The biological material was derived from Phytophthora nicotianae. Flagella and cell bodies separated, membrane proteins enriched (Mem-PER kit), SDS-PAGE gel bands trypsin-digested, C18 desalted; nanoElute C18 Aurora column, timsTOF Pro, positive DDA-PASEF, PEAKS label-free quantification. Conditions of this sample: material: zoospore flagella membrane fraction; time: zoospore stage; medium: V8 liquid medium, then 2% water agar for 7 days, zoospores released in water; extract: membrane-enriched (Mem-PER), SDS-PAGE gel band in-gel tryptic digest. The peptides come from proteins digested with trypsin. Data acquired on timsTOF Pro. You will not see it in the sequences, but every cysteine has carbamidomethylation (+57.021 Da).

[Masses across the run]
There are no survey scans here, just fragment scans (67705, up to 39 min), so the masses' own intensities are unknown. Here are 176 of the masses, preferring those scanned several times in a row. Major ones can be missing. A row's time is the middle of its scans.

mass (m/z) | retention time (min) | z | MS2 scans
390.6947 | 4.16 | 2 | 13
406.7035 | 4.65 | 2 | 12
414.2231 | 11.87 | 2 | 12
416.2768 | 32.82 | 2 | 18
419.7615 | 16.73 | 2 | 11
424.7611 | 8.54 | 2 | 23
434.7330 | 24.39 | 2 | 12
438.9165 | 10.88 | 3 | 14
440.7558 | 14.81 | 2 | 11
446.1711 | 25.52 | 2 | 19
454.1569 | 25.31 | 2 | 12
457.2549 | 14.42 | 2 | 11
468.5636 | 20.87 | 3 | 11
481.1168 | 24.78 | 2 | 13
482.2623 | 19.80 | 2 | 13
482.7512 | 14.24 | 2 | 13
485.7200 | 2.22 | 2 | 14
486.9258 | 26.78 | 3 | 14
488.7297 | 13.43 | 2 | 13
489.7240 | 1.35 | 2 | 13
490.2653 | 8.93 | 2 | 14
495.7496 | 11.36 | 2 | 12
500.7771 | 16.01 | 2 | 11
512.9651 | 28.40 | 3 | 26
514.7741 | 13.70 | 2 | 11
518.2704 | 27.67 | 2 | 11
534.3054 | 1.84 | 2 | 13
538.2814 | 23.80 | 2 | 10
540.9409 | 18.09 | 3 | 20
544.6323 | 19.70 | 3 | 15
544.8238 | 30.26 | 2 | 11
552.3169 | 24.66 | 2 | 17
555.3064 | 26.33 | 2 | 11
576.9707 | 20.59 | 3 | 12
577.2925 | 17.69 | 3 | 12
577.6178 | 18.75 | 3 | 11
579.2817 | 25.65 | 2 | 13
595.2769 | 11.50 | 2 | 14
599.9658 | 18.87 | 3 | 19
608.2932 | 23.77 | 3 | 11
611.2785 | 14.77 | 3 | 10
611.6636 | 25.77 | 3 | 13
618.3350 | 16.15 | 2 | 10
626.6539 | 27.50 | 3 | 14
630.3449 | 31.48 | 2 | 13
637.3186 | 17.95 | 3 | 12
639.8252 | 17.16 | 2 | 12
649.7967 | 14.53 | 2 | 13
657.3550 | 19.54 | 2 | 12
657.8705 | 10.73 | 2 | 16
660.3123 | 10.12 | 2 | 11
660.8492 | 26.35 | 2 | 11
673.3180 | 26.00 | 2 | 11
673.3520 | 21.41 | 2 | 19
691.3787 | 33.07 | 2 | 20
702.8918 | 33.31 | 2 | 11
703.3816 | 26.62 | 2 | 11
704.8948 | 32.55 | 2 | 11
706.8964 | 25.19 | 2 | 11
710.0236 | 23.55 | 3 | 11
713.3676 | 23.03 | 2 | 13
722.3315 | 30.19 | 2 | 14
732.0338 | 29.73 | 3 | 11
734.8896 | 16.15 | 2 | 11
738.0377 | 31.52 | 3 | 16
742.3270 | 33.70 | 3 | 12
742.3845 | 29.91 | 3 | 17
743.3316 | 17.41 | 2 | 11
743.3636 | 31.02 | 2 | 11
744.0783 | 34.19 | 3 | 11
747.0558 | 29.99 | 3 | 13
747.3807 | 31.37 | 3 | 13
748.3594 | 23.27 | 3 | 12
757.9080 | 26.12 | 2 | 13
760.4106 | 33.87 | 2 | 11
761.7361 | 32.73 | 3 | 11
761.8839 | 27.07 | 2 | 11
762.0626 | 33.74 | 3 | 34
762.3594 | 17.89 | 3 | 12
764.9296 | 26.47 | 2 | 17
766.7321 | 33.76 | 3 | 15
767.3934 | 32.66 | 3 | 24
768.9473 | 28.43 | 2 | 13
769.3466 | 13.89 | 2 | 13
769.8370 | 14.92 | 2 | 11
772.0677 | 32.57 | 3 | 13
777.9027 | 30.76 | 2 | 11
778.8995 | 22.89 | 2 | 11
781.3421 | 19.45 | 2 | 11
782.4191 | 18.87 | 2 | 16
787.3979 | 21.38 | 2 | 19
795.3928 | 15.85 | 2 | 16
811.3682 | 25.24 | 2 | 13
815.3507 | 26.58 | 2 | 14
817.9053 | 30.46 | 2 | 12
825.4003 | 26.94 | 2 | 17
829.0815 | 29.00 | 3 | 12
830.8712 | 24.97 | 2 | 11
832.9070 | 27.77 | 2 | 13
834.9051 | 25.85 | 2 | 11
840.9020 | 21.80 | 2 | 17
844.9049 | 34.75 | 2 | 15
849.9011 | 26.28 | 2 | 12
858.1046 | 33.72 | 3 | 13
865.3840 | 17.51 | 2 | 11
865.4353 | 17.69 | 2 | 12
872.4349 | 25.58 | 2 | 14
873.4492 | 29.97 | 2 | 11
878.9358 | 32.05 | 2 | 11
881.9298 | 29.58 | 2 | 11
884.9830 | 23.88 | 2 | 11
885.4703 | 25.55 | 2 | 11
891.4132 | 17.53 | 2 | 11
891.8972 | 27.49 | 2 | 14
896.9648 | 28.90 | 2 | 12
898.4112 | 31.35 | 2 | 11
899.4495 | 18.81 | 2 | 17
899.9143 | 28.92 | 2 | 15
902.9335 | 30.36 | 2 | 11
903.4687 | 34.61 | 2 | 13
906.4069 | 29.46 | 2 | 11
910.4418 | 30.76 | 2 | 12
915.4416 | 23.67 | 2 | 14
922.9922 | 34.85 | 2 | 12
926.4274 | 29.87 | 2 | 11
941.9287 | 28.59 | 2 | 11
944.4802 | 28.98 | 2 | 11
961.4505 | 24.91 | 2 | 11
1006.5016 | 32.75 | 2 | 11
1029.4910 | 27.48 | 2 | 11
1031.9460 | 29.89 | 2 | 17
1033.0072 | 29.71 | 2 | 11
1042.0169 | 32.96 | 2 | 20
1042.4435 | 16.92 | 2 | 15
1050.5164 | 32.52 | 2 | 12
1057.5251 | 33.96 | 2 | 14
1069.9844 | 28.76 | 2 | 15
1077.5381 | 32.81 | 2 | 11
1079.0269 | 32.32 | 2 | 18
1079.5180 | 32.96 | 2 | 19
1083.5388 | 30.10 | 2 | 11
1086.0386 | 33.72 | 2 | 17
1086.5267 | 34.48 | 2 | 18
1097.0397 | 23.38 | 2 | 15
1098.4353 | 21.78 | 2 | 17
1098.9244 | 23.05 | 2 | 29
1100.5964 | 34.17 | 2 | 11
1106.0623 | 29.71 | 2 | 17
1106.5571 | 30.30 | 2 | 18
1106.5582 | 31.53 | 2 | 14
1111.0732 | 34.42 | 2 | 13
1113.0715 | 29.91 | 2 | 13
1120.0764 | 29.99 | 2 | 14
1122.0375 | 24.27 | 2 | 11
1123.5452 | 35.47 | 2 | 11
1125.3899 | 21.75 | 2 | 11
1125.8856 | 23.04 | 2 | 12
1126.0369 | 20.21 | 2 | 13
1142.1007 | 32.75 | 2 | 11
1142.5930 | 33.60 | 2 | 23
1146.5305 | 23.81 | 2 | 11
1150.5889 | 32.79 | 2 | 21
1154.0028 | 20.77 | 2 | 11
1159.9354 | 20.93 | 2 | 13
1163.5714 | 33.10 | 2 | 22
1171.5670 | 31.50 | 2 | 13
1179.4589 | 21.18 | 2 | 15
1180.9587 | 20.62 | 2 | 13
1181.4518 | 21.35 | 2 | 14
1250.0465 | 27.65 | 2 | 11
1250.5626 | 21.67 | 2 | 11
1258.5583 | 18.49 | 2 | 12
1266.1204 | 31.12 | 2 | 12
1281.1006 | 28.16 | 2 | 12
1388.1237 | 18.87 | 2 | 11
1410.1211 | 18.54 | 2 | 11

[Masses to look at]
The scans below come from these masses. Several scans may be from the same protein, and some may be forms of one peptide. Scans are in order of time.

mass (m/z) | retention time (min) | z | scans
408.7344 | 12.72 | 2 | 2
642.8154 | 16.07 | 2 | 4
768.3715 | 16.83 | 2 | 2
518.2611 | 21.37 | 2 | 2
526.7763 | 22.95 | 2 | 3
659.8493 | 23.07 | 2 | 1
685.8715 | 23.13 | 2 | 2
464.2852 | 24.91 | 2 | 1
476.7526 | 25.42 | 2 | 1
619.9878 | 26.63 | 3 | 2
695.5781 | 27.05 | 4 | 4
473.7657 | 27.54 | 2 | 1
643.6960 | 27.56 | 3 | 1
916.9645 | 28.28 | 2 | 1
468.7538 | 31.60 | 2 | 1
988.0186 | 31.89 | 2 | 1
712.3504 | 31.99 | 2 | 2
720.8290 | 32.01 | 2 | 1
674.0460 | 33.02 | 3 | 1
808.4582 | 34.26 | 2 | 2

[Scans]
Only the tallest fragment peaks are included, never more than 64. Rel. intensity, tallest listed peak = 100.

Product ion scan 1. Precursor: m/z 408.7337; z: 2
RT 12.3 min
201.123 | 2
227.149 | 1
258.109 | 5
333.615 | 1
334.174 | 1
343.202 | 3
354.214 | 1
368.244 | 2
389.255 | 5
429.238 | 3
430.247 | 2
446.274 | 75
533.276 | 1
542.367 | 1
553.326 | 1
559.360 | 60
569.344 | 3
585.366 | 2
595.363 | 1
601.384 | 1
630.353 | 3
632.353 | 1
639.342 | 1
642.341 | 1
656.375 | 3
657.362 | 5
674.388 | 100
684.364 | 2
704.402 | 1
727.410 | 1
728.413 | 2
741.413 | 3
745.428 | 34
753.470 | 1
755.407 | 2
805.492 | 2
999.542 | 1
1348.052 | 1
Peak assignments: 389.255 is y3+ +LTR, 446.274 is y4+ +G, 559.360 is y5+ +I, 674.388 is y6+ +D, 745.428 is y7+ +A, 258.109 is b3+ +AAD, 642.341 is b7+, 429.238 is y4-NH3+, 656.375 is y6-H2O+, 657.362 is y6-NH3+, 727.410 is y7-H2O+, 728.413 is y7-NH3+
Peptide: AADIGLTR, probability 0.99
Protein: EF-hand domain-containing protein (L917_06380, W2LGU1)

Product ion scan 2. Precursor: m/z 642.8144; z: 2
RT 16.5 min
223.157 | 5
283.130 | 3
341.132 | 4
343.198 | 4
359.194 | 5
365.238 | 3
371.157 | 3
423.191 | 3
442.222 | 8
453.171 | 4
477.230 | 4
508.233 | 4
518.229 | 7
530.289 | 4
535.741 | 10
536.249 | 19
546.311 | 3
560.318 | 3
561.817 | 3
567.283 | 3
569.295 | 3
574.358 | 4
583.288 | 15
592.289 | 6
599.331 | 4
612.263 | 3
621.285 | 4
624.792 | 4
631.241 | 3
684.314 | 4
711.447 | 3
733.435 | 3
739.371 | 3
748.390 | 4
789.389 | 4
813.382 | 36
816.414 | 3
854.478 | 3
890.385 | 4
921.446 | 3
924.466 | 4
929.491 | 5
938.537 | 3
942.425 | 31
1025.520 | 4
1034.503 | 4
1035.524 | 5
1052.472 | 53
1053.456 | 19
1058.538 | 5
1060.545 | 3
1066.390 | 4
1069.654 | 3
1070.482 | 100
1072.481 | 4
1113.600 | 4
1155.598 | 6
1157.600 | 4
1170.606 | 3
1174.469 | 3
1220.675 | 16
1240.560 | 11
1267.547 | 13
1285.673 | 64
Peak assignments: 583.288 is y5+, 813.382 is y7+ +TE, 942.425 is y8+ +E, 1070.482 is y9+ +Q, 535.741 is y9++, 592.289 is y10++ +I, 343.198 is b3+ +TIQ, 1052.472 is y9-H2O+, 1053.456 is y9-NH3+, 684.314 is b6-H2O+
Peptide: TIQETEAAYMK, probability 0.99
Protein: 13 kDa deflagellation-inducible protein (AM587_10004286, W2GZA1)

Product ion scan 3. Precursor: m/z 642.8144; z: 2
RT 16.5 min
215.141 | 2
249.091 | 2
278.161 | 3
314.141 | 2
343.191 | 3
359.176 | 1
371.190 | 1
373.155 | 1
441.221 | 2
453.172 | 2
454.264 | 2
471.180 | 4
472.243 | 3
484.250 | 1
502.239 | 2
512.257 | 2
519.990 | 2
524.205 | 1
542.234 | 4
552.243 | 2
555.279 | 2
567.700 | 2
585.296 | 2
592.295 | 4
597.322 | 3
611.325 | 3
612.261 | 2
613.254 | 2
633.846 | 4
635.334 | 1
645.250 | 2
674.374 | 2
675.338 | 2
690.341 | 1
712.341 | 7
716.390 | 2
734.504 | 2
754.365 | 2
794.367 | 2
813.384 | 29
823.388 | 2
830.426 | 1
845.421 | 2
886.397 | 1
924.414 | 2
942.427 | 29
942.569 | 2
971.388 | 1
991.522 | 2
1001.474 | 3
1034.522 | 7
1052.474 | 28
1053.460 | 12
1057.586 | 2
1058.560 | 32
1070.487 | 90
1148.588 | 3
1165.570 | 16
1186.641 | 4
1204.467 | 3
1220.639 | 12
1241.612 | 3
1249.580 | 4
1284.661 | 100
Same precursor as scan 2 and at about the same time. Shared peaks include scan 2's y7+, y8+, y9+ and y10++.
Peak assignments: 441.221 is y3+ +YMK, 512.257 is y4+ +A, 712.341 is y6+ +EA, 813.384 is y7+ +T, 942.427 is y8+ +E, 1070.487 is y9+ +Q, 592.295 is y10++ +I, 215.141 is b2+ +TI, 472.243 is b4+ +QE, 924.414 is y8-H2O+, 1052.474 is y9-H2O+, 1053.460 is y9-NH3+, 1165.570 is y10-H2O+, 555.279 is b5-H2O+
Peptide: TIQETEAAYMK, probability 0.99
Protein: 13 kDa deflagellation-inducible protein (AM587_10004286, W2GZA1)

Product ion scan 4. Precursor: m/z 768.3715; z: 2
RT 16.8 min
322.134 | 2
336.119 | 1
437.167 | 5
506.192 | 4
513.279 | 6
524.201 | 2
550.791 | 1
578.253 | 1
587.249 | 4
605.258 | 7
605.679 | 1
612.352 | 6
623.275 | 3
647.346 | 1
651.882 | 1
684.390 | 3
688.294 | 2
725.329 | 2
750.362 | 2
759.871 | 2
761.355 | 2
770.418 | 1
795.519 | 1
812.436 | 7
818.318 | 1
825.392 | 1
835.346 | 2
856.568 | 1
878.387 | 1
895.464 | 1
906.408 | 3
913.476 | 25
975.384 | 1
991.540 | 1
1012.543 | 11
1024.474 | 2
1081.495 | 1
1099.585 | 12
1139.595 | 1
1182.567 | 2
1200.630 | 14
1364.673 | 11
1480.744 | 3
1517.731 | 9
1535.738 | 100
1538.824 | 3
Peak assignments: 513.279 is y5+, 612.352 is y6+ +V, 812.436 is y8+ +EA, 913.476 is y9+ +T, 1012.543 is y10+ +V, 1099.585 is y11+ +S, 1200.630 is y12+ +T, 336.119 is b3+ +DGY, 437.167 is b4+ +T, 524.201 is b5+ +S, 623.275 is b6+ +V, 895.464 is y9-H2O+, 506.192 is b5-H2O+, 605.258 is b6-H2O+, 835.346 is b8-H2O+, 759.871 is prec-NH3++, 1535.738 is prec+
Peptide: DGYTSVTEAVGTAHK, probability 0.99
Protein: Dihydroorotate dehydrogenase (quinone), mitochondrial (AM587_10003679, A0A0W8CIX9)

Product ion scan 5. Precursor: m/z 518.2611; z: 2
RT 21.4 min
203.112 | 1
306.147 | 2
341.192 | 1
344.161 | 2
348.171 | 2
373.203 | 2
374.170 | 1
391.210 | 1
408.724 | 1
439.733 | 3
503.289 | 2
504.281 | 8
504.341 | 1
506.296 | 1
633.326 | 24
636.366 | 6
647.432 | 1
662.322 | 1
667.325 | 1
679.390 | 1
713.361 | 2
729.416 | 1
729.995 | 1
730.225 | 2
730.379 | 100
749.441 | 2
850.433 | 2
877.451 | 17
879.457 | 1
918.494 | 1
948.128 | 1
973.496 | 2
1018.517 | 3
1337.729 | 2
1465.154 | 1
Peak assignments: 504.281 is y4+, 633.326 is y5+ +E, 730.379 is y6+ +P, 877.451 is y7+ +F, 306.147 is b3+ +SAF, 374.170 is y3-NH3+
Peptide: SAFPEITDR, probability 0.99
Protein: EF-hand domain-containing protein (L917_06380, W2LGU1)

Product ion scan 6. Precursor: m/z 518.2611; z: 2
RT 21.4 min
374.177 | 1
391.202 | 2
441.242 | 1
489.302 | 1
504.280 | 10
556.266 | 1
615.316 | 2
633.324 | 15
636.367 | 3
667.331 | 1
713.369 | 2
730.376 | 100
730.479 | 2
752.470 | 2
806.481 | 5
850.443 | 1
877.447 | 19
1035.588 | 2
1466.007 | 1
The same precursor as scan 5 and at about the same time. The peaks in common include scan 5's y4+, y5+, y6+ and y7+.
Peak assignments: 504.280 is y4+, 633.324 is y5+ +E, 730.376 is y6+ +P, 877.447 is y7+ +F, 615.316 is y5-H2O+
Peptide: SAFPEITDR, probability 0.99
Protein: EF-hand domain-containing protein (L917_06380, W2LGU1)

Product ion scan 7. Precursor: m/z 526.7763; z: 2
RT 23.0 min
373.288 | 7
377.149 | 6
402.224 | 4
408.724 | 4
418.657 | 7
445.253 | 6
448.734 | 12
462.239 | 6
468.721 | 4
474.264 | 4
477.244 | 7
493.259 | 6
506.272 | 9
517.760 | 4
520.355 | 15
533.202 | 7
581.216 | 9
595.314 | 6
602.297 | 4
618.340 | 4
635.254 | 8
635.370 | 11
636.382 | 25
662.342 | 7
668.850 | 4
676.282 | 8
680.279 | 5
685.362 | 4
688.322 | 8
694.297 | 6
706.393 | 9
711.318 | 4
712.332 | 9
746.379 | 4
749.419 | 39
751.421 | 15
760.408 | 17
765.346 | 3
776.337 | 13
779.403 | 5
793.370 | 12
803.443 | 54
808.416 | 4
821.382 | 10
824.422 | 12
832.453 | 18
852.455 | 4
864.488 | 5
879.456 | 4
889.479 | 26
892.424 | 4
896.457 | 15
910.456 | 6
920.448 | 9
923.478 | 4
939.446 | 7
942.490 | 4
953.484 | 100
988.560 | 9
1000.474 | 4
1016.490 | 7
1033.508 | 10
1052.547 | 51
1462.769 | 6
Peak assignments: 373.288 is y3+ +ILK, 520.355 is y4+ +F, 635.370 is y5+ +D, 749.419 is y6+ +N, 896.457 is y7+ +M[Oxidation], 448.734 is y7++, 953.484 is y8+ +G, 477.244 is y8++, 533.202 is b5+, 680.279 is b6+ +F, 793.370 is b7+ +I, 618.340 is y5-NH3+, 889.479 is y8-CH4SO+, 468.721 is y8-NH3++, 776.337 is b7-NH3+, 1052.547 is prec+, 377.149 is NDF internal
Peptide: VGM[Oxidation]NDFILK, probability 0.99
Protein: Dihydrolipoamide acetyltransferase component of pyruvate dehydrogenase complex (AM587_10009538, A0A0W8DNM9)

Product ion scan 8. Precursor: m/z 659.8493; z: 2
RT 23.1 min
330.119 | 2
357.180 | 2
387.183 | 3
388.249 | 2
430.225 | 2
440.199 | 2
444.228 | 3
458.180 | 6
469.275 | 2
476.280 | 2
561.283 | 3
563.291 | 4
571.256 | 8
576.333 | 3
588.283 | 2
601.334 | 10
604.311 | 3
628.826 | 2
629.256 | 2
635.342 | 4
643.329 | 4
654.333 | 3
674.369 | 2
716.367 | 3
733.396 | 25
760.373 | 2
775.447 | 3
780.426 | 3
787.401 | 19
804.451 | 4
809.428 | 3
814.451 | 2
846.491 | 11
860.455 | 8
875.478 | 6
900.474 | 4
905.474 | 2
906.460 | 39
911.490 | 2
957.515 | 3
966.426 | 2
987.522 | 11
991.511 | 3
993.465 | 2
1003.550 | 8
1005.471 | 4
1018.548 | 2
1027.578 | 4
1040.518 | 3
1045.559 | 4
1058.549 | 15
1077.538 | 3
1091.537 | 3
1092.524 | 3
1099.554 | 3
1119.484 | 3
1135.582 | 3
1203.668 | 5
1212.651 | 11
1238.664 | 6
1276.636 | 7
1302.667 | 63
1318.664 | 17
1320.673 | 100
Peak assignments: nothing assigned
Peptide: no reliable match

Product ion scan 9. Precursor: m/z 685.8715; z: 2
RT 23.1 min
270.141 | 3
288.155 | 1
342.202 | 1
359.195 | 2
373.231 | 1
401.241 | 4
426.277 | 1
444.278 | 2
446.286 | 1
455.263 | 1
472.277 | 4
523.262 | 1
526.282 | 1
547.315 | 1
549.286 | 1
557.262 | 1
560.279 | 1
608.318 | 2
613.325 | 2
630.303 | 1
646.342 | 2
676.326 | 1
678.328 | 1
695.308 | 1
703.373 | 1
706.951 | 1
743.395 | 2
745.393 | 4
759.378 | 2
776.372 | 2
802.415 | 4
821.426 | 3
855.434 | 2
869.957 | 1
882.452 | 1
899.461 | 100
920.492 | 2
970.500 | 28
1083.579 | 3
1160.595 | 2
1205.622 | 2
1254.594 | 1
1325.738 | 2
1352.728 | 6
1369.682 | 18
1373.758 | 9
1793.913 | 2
Peak assignments: nothing assigned
Peptide: unknown

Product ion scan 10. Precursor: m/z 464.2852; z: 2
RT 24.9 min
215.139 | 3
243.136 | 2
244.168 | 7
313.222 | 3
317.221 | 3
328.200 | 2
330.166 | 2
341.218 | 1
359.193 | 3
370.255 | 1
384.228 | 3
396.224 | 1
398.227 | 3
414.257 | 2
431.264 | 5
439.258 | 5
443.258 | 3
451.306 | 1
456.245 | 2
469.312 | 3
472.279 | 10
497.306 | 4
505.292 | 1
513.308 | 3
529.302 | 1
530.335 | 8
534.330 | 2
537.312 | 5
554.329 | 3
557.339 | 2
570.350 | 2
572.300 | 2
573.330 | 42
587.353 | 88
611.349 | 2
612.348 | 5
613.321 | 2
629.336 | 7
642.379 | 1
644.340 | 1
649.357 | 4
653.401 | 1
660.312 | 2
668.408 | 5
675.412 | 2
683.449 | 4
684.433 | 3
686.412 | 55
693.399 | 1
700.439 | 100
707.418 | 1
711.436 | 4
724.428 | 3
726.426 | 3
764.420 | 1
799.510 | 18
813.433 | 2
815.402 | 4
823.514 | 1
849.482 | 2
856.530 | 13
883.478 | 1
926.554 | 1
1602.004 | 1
Peak assignments: 317.221 is y3+ +LGK, 431.264 is y4+ +N, 530.335 is y5+ +V, 587.353 is y6+ +G, 700.439 is y7+ +L, 799.510 is y8+ +V, 856.530 is y9+ +G, 341.218 is b4+, 497.306 is b6+ +GV, 611.349 is b7+ +N, 724.428 is b8+ +L, 513.308 is y5-NH3+, 707.418 is b8-NH3+, 764.420 is b9-NH3+, 384.228 is LGVN internal
Peptide: AGVLGVNLGK, probability 0.99
Protein: Dihydroorotate dehydrogenase (quinone), mitochondrial (AM587_10003679, A0A0W8CIX9)
Apparently also in the isolation window: ELLTLDPK, 2+, precursor 464.77. Ions: 243.136 is b2+, 244.168 is y2+, 359.193 is y3+, 472.279 is y4+, 570.350 is b5+, 573.330 is y5+, 686.412 is y6+

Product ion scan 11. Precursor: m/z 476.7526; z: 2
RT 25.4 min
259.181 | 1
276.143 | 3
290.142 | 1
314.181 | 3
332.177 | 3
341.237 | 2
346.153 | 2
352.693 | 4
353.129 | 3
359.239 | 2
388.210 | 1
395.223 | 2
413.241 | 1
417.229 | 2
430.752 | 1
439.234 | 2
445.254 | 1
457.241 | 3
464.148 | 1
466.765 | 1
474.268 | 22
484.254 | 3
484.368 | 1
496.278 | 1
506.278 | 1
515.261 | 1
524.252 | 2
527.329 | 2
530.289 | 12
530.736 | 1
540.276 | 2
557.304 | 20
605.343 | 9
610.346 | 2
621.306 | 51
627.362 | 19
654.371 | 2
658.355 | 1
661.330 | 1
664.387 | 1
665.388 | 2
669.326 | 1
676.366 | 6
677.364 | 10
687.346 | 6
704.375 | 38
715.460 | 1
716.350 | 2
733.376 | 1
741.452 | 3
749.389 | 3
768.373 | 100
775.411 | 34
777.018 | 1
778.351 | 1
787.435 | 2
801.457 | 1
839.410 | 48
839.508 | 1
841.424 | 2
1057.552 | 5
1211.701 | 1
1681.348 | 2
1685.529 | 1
Peak assignments: 359.239 is y3+ +ALR, 474.268 is y4+ +D, 621.306 is y5+ +M[Oxidation], 768.373 is y6+ +F, 839.410 is y7+ +A, 457.241 is y4-NH3+, 557.304 is y5-CH4SO+, 704.375 is y6-CH4SO+, 775.411 is y7-CH4SO+
Peptide: LAFM[Oxidation]DALR, probability 0.99
Protein: EF-hand domain-containing protein (L917_06380, W2LGU1)

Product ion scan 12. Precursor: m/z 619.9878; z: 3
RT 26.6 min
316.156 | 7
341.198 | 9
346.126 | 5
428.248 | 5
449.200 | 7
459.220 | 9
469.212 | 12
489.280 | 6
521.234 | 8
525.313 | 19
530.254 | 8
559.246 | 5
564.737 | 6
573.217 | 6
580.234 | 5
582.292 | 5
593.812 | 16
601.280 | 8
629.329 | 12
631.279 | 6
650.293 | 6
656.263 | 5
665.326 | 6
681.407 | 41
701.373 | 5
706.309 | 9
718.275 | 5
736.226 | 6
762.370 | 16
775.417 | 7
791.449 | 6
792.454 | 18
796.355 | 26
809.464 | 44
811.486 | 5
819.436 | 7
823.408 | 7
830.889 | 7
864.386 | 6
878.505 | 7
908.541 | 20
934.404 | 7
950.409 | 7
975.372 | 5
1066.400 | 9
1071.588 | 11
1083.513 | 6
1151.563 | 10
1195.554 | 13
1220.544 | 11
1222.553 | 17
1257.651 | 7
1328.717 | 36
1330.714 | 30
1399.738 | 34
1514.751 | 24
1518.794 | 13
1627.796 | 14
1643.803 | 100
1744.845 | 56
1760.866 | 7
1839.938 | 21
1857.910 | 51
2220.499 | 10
Peak assignments: 525.313 is y5+, 681.407 is y7+ +GV, 809.464 is y8+ +Q, 908.541 is y9+ +V, 1071.588 is y10+ +Y, 593.812 is y11++ +D, 1257.651 is y12+ +A, 629.329 is y12++, 1328.717 is y13+ +A, 1399.738 is y14+ +A, 1514.751 is y15+ +D, 1643.803 is y16+ +E, 1744.845 is y17+ +T, 530.254 is b5+, 601.280 is b6+ +A, 950.409 is b9+ +ADY, 762.370 is b15-H2O++, 346.126 is TED internal, 449.200 is ADYV internal
Peptide: LTEDAAADYVQGVHALGK, probability 0.99
Protein: Dihydroorotate dehydrogenase (quinone), mitochondrial (AM587_10003679, A0A0W8CIX9)

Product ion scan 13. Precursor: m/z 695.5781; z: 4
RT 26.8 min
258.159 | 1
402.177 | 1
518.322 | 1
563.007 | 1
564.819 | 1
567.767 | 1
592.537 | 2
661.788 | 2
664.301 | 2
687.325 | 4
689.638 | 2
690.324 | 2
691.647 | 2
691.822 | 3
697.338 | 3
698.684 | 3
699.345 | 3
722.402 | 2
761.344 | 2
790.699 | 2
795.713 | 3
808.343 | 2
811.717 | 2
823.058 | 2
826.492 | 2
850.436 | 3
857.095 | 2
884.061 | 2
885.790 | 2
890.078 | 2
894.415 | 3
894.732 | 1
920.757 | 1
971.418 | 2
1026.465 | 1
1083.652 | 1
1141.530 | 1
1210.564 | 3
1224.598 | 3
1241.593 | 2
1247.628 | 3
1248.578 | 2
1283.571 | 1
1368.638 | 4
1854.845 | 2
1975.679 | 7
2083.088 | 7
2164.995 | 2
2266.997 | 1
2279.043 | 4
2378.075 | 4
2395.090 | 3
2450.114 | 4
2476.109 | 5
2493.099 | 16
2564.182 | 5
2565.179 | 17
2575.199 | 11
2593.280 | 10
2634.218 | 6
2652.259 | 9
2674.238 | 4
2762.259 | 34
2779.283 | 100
Peak assignments: nothing assigned
Peptide: unidentified

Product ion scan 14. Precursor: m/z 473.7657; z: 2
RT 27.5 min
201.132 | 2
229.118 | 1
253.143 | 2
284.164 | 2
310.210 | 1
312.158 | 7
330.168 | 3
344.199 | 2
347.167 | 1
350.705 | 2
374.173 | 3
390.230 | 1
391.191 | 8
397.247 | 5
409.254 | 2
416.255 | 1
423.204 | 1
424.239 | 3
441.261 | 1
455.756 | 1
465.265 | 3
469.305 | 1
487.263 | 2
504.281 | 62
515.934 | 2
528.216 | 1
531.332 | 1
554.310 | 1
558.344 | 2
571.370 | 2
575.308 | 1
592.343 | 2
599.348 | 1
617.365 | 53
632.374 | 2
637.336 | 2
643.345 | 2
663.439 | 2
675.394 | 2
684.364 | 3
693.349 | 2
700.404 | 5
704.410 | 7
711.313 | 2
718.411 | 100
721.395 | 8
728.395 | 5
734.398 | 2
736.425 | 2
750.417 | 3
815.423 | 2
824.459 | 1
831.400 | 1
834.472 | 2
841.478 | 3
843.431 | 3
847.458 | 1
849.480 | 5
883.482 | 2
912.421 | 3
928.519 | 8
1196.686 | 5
Peak assignments: 391.191 is y3+ +TDR, 504.281 is y4+ +L, 617.365 is y5+ +I, 718.411 is y6+ +T, 416.255 is y7++ +L, 229.118 is b2+ +DL, 330.168 is b3+ +T, 374.173 is y3-NH3+, 487.263 is y4-NH3+, 599.348 is y5-H2O+, 700.404 is y6-H2O+, 350.705 is y6-H2O++, 312.158 is b3-H2O+
Peptide: DLTILTDR, probability 0.95
Protein: 13 kDa deflagellation-inducible protein (AM587_10004286, W2GZA1)

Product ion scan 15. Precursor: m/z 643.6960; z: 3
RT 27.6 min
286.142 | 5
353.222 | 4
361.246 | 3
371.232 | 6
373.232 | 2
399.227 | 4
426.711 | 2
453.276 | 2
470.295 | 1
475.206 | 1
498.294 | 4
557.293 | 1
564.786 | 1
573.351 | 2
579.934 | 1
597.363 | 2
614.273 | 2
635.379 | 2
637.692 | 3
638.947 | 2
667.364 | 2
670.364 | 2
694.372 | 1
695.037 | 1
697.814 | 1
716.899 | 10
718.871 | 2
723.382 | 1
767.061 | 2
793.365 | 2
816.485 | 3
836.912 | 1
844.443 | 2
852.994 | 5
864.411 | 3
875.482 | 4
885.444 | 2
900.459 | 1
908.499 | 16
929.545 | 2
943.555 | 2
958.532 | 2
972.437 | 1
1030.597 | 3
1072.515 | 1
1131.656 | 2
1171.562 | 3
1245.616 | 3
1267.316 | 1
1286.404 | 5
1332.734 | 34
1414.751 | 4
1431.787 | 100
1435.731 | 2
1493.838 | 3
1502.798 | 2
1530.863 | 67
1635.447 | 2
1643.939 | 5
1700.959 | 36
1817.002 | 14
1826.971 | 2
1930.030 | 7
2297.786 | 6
Peak assignments: 361.246 is y3+ +TLK, 929.545 is y8+, 1030.597 is y9+ +T, 1131.656 is y10+ +T, 1332.734 is y12+ +SN, 1431.787 is y13+ +V, 1530.863 is y14+ +V, 1643.939 is y15+ +L, 1700.959 is y16+ +G, 908.499 is y17++ +D, 286.142 is b3+ +LDG, 399.227 is b4+ +L, 498.294 is b5+ +V, 597.363 is b6+ +V, 1414.751 is y13-NH3+, 670.364 is b13-NH3++, 371.232 is a4+, 637.692 is prec-H2O+++
Peptide: LDGLVVSNTTLSRPDTLK, probability 0.99
Protein: Dihydroorotate dehydrogenase (quinone), mitochondrial (AM587_10003679, A0A0W8CIX9)

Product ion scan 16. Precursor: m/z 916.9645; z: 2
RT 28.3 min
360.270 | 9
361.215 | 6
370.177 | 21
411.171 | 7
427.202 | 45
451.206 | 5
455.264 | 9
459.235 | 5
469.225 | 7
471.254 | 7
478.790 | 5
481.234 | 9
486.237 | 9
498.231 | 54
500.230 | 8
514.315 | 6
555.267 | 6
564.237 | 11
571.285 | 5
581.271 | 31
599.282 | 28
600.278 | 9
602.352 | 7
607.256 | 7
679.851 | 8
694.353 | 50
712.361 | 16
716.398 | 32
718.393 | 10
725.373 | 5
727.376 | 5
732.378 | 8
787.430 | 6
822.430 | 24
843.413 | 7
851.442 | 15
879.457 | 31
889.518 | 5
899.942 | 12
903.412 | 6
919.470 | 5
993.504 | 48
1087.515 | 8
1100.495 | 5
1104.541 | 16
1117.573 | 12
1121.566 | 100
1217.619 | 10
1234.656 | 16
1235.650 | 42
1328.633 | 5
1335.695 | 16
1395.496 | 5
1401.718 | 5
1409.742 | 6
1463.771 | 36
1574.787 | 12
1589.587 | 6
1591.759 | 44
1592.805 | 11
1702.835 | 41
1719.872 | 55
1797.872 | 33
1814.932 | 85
Peak assignments: 602.352 is y5+, 716.398 is y6+ +N, 879.457 is y7+ +Y, 993.504 is y8+ +N, 1121.566 is y9+ +Q, 1234.656 is y10+ +L, 1335.695 is y11+ +T, 1463.771 is y13+ +GA, 732.378 is y13++, 1719.872 is y15+ +QQ, 370.177 is b3+ +[Acetyl]-AQQ, 427.202 is b4+ +G, 498.231 is b5+ +A, 599.282 is b6+ +T, 712.361 is b7+ +L, 1104.541 is y9-NH3+, 1217.619 is y10-NH3+, 1574.787 is y14-NH3+, 1702.835 is y15-NH3+, 851.442 is y15-H2O++, 581.271 is b6-H2O+, 694.353 is b7-H2O+, 1100.495 is b10-NH3+, 571.285 is a6+
Peptide: [Acetyl]-AQQGATLQNYNNELVK, probability 0.99
Protein: 13 kDa deflagellation-inducible protein (AM587_10004286, W2GZA1)

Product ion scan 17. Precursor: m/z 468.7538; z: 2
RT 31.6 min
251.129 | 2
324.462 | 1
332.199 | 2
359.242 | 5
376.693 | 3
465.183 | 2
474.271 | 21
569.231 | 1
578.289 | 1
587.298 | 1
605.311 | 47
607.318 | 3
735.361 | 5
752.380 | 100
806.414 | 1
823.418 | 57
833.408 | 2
Relative to scan 11, this peptide measures about 16.00 Da lighter. The peaks in common include that scan's y3+ and y4+. Moved by the same mass: that scan's y5+ to 605.311, y6+ to 752.380, y7+ to 823.418.
Peak assignments: 359.242 is y3+ +ALR, 474.271 is y4+ +D, 605.311 is y5+ +M, 752.380 is y6+ +F, 376.693 is y6++, 823.418 is y7+ +A, 332.199 is b3+ +LAF, 587.298 is y5-H2O+, 465.183 is AFMD internal
Peptide: LAFMDALR, probability 0.99
Protein: EF-hand domain-containing protein (L917_06380, W2LGU1)

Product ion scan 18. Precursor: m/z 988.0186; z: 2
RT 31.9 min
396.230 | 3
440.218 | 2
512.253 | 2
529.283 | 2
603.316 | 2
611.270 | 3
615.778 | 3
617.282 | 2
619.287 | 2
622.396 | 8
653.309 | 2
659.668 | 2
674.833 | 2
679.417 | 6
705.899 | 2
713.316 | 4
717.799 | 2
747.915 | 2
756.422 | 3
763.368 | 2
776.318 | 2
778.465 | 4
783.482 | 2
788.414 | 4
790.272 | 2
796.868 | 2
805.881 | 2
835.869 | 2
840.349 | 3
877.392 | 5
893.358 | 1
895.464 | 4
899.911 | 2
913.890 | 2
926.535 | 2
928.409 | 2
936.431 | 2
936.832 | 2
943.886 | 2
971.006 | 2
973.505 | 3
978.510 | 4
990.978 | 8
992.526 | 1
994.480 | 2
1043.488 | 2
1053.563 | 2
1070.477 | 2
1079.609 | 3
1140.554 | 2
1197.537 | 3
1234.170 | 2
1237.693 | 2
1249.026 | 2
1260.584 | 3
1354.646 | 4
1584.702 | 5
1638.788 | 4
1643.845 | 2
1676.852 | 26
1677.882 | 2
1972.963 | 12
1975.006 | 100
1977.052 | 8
Peak assignments: 611.270 is y5+, 1197.537 is y12+, 1676.852 is y17+, 895.464 is y18++ +I, 396.230 is b4+, 622.396 is b6+ +LI, 679.417 is b7+ +G
Peptide: GQIPLIGVGGVSTGQDAYDK, probability 0.65
Protein: Dihydroorotate dehydrogenase (quinone), mitochondrial (AM587_10003679, A0A0W8CIX9), if the peptide is right

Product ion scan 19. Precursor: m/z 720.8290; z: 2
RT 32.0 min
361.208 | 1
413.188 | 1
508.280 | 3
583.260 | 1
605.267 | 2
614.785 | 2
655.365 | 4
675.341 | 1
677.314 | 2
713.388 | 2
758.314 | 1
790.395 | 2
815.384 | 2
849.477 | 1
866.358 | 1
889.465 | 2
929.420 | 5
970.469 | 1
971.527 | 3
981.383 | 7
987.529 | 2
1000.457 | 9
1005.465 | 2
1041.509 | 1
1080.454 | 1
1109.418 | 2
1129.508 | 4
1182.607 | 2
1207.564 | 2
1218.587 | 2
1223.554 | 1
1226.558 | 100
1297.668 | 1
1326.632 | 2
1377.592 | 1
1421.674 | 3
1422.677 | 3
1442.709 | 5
Peak assignments: 361.208 is y3+ +DVK, 508.280 is y4+ +F, 815.384 is y6+ +CF, 929.420 is y7+ +N, 1000.457 is y8+ +A, 1129.508 is y9+ +E, 1226.558 is y10+ +P, 1080.454 is b9+, 605.267 is y10-NH3++
Peptide: DVPEANCFFDVK, probability 0.99
Protein: Dihydrolipoamide acetyltransferase component of pyruvate dehydrogenase complex (AM587_10009538, A0A0W8DNM9)

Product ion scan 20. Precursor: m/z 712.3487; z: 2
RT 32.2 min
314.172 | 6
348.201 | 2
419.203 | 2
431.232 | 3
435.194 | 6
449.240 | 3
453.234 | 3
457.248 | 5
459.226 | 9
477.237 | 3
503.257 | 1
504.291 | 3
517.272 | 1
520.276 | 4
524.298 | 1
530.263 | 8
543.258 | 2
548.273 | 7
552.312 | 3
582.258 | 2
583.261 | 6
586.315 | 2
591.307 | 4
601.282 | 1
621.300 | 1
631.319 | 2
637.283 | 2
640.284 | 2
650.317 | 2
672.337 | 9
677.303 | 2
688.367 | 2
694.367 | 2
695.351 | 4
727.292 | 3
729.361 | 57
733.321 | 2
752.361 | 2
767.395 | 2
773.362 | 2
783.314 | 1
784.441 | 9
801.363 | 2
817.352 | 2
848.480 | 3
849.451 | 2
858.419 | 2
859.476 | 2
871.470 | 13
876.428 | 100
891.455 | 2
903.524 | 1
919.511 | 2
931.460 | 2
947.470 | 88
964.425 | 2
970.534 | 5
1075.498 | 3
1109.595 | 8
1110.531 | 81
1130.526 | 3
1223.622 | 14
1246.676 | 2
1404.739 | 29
Peak assignments: 457.248 is y3+ +YFK, 672.337 is y5+ +SQ, 729.361 is y6+ +G, 876.428 is y7+ +F, 947.470 is y8+ +A, 1110.531 is y9+ +Y, 1223.622 is y10+ +I, 314.172 is b3+ +EAI, 477.237 is b4+ +Y, 548.273 is b5+ +A, 695.351 is b6+ +F, 752.361 is b7+ +G, 1130.526 is b10+ +SQY, 858.419 is y7-H2O+, 459.226 is b4-H2O+, 530.263 is b5-H2O+, 449.240 is a4+, 520.276 is a5+
Peptide: EAIYAFGSQYFK, probability 0.99
Protein: EF-hand domain-containing protein (L917_06380, W2LGU1)

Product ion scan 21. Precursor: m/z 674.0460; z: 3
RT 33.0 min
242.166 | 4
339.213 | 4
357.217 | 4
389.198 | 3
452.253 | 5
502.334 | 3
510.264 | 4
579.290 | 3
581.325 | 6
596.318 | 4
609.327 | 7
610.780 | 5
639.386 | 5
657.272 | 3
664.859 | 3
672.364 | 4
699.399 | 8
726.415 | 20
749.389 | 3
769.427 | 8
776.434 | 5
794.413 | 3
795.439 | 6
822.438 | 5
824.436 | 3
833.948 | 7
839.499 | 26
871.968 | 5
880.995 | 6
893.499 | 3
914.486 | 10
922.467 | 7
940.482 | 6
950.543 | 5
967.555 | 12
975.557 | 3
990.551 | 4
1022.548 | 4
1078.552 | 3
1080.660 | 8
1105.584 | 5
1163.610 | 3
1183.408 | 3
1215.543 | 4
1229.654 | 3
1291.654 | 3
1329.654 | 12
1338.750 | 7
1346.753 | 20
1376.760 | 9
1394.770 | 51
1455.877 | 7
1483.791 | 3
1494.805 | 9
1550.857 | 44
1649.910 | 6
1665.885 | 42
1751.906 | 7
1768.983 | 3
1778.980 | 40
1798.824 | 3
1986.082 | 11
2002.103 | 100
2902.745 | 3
Peak assignments: 639.386 is y5+, 726.415 is y6+ +S, 839.499 is y7+ +I, 967.555 is y8+ +Q, 1080.660 is y9+ +L, 1394.770 is y12+ +GEQ, 1550.857 is y14+ +GV, 1665.885 is y15+ +D, 1778.980 is y16+ +L, 940.482 is b9+, 950.543 is y8-NH3+, 1376.760 is y12-H2O+, 824.436 is y15-H2O++, 880.995 is y16-H2O++, 452.253 is b4-H2O+, 510.264 is b5-NH3+, 609.327 is b6-NH3+, 794.413 is b8-H2O+, 922.467 is b9-H2O+, 1163.610 is b11-H2O+, 871.968 is b16-H2O++
Peptide: QILDGVGEQLQISHIELK, probability 0.99
Protein: EF-hand domain-containing protein (L917_06380, W2LGU1)

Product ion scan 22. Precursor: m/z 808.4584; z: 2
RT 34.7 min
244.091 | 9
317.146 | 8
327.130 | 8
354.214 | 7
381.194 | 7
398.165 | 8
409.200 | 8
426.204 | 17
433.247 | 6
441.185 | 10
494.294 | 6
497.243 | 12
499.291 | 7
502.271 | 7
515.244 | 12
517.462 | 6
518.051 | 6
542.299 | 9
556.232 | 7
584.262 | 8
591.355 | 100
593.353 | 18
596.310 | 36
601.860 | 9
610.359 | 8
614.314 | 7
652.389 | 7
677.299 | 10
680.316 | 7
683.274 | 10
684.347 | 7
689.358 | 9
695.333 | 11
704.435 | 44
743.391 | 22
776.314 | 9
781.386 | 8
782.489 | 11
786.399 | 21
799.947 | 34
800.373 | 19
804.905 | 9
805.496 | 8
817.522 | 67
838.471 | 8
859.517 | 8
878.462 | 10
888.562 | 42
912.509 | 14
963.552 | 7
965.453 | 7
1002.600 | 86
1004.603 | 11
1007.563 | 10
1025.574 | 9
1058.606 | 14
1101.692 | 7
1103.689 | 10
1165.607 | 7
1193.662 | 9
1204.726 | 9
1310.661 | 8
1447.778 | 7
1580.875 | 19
Peak assignments: 494.294 is y4+, 591.355 is y5+ +P, 704.435 is y6+ +I, 817.522 is y7+ +L, 888.562 is y8+ +A, 1002.600 is y9+ +N, 601.860 is y11++ +TV, 515.244 is b6+, 614.314 is b7+ +V, 1025.574 is b11+, 1193.662 is b13+ +PA, 593.353 is y11-NH3++, 497.243 is b6-H2O+, 596.310 is b7-H2O+, 781.386 is b9-H2O+, 1007.563 is b11-H2O+, 799.947 is prec-NH3++, 244.091 is GDA internal
Peptide: AVGDATVNALIPAYIK, probability 0.99
Protein: EF-hand domain-containing protein (L917_06380, W2LGU1)

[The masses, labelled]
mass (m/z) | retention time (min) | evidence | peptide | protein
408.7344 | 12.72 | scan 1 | AADIGLTR | EF-hand domain-containing protein (W2LGU1)
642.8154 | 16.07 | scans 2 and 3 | TIQETEAAYMK | 13 kDa deflagellation-inducible protein (W2GZA1)
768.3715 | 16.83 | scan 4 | DGYTSVTEAVGTAHK | Dihydroorotate dehydrogenase (quinone), mitochondrial (A0A0W8CIX9)
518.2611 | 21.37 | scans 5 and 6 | SAFPEITDR | EF-hand domain-containing protein (W2LGU1)
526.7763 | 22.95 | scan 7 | VGM[Oxidation]NDFILK | Dihydrolipoamide acetyltransferase component of pyruvate dehydrogenase complex (A0A0W8DNM9)
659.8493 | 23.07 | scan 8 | unassigned | -
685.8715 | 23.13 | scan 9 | unassigned | -
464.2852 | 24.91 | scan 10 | AGVLGVNLGK | Dihydroorotate dehydrogenase (quinone), mitochondrial (A0A0W8CIX9)
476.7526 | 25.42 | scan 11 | LAFM[Oxidation]DALR | EF-hand domain-containing protein (W2LGU1)
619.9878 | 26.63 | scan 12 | LTEDAAADYVQGVHALGK | Dihydroorotate dehydrogenase (quinone), mitochondrial (A0A0W8CIX9)
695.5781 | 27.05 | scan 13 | unassigned | -
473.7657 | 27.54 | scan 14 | DLTILTDR | 13 kDa deflagellation-inducible protein (W2GZA1)
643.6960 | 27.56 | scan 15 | LDGLVVSNTTLSRPDTLK | Dihydroorotate dehydrogenase (quinone), mitochondrial (A0A0W8CIX9)
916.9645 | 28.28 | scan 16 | [Acetyl]-AQQGATLQNYNNELVK | 13 kDa deflagellation-inducible protein (W2GZA1)
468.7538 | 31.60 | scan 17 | LAFMDALR | EF-hand domain-containing protein (W2LGU1)
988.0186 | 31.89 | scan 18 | GQIPLIGVGGVSTGQDAYDK (uncertain) | Dihydroorotate dehydrogenase (quinone), mitochondrial (A0A0W8CIX9), if the peptide is right
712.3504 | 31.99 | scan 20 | EAIYAFGSQYFK | EF-hand domain-containing protein (W2LGU1)
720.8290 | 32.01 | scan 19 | DVPEANCFFDVK | Dihydrolipoamide acetyltransferase component of pyruvate dehydrogenase complex (A0A0W8DNM9)
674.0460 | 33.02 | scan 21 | QILDGVGEQLQISHIELK | EF-hand domain-containing protein (W2LGU1)
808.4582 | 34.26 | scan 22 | AVGDATVNALIPAYIK | EF-hand domain-containing protein (W2LGU1)

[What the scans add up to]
- Scans 1, 5, 6, 11, 17, 20, 21 and 22: 6 peptides of EF-hand domain-containing protein (L917_06380, W2LGU1). These scans cover residues 37-48, 60-75, 106-123, 206-213, 302-309 and 406-414 of its 457 residues.
- Scans 2, 3, 14 and 16: 3 peptides of 13 kDa deflagellation-inducible protein (AM587_10004286, W2GZA1). These scans cover residues 2-17, 46-53 and 74-84 of its 111 residues.
- Scans 4, 10, 12 and 15: 4 peptides of Dihydroorotate dehydrogenase (quinone), mitochondrial (AM587_10003679, A0A0W8CIX9). These scans cover residues 202-211, 214-231, 306-323 and 410-424 of its 424 residues. Scan 18 may belong here too.
- Scans 7 and 19: 2 peptides of Dihydrolipoamide acetyltransferase component of pyruvate dehydrogenase complex (AM587_10009538, A0A0W8DNM9). These scans cover residues 216-224 and 232-243 of its 942 residues.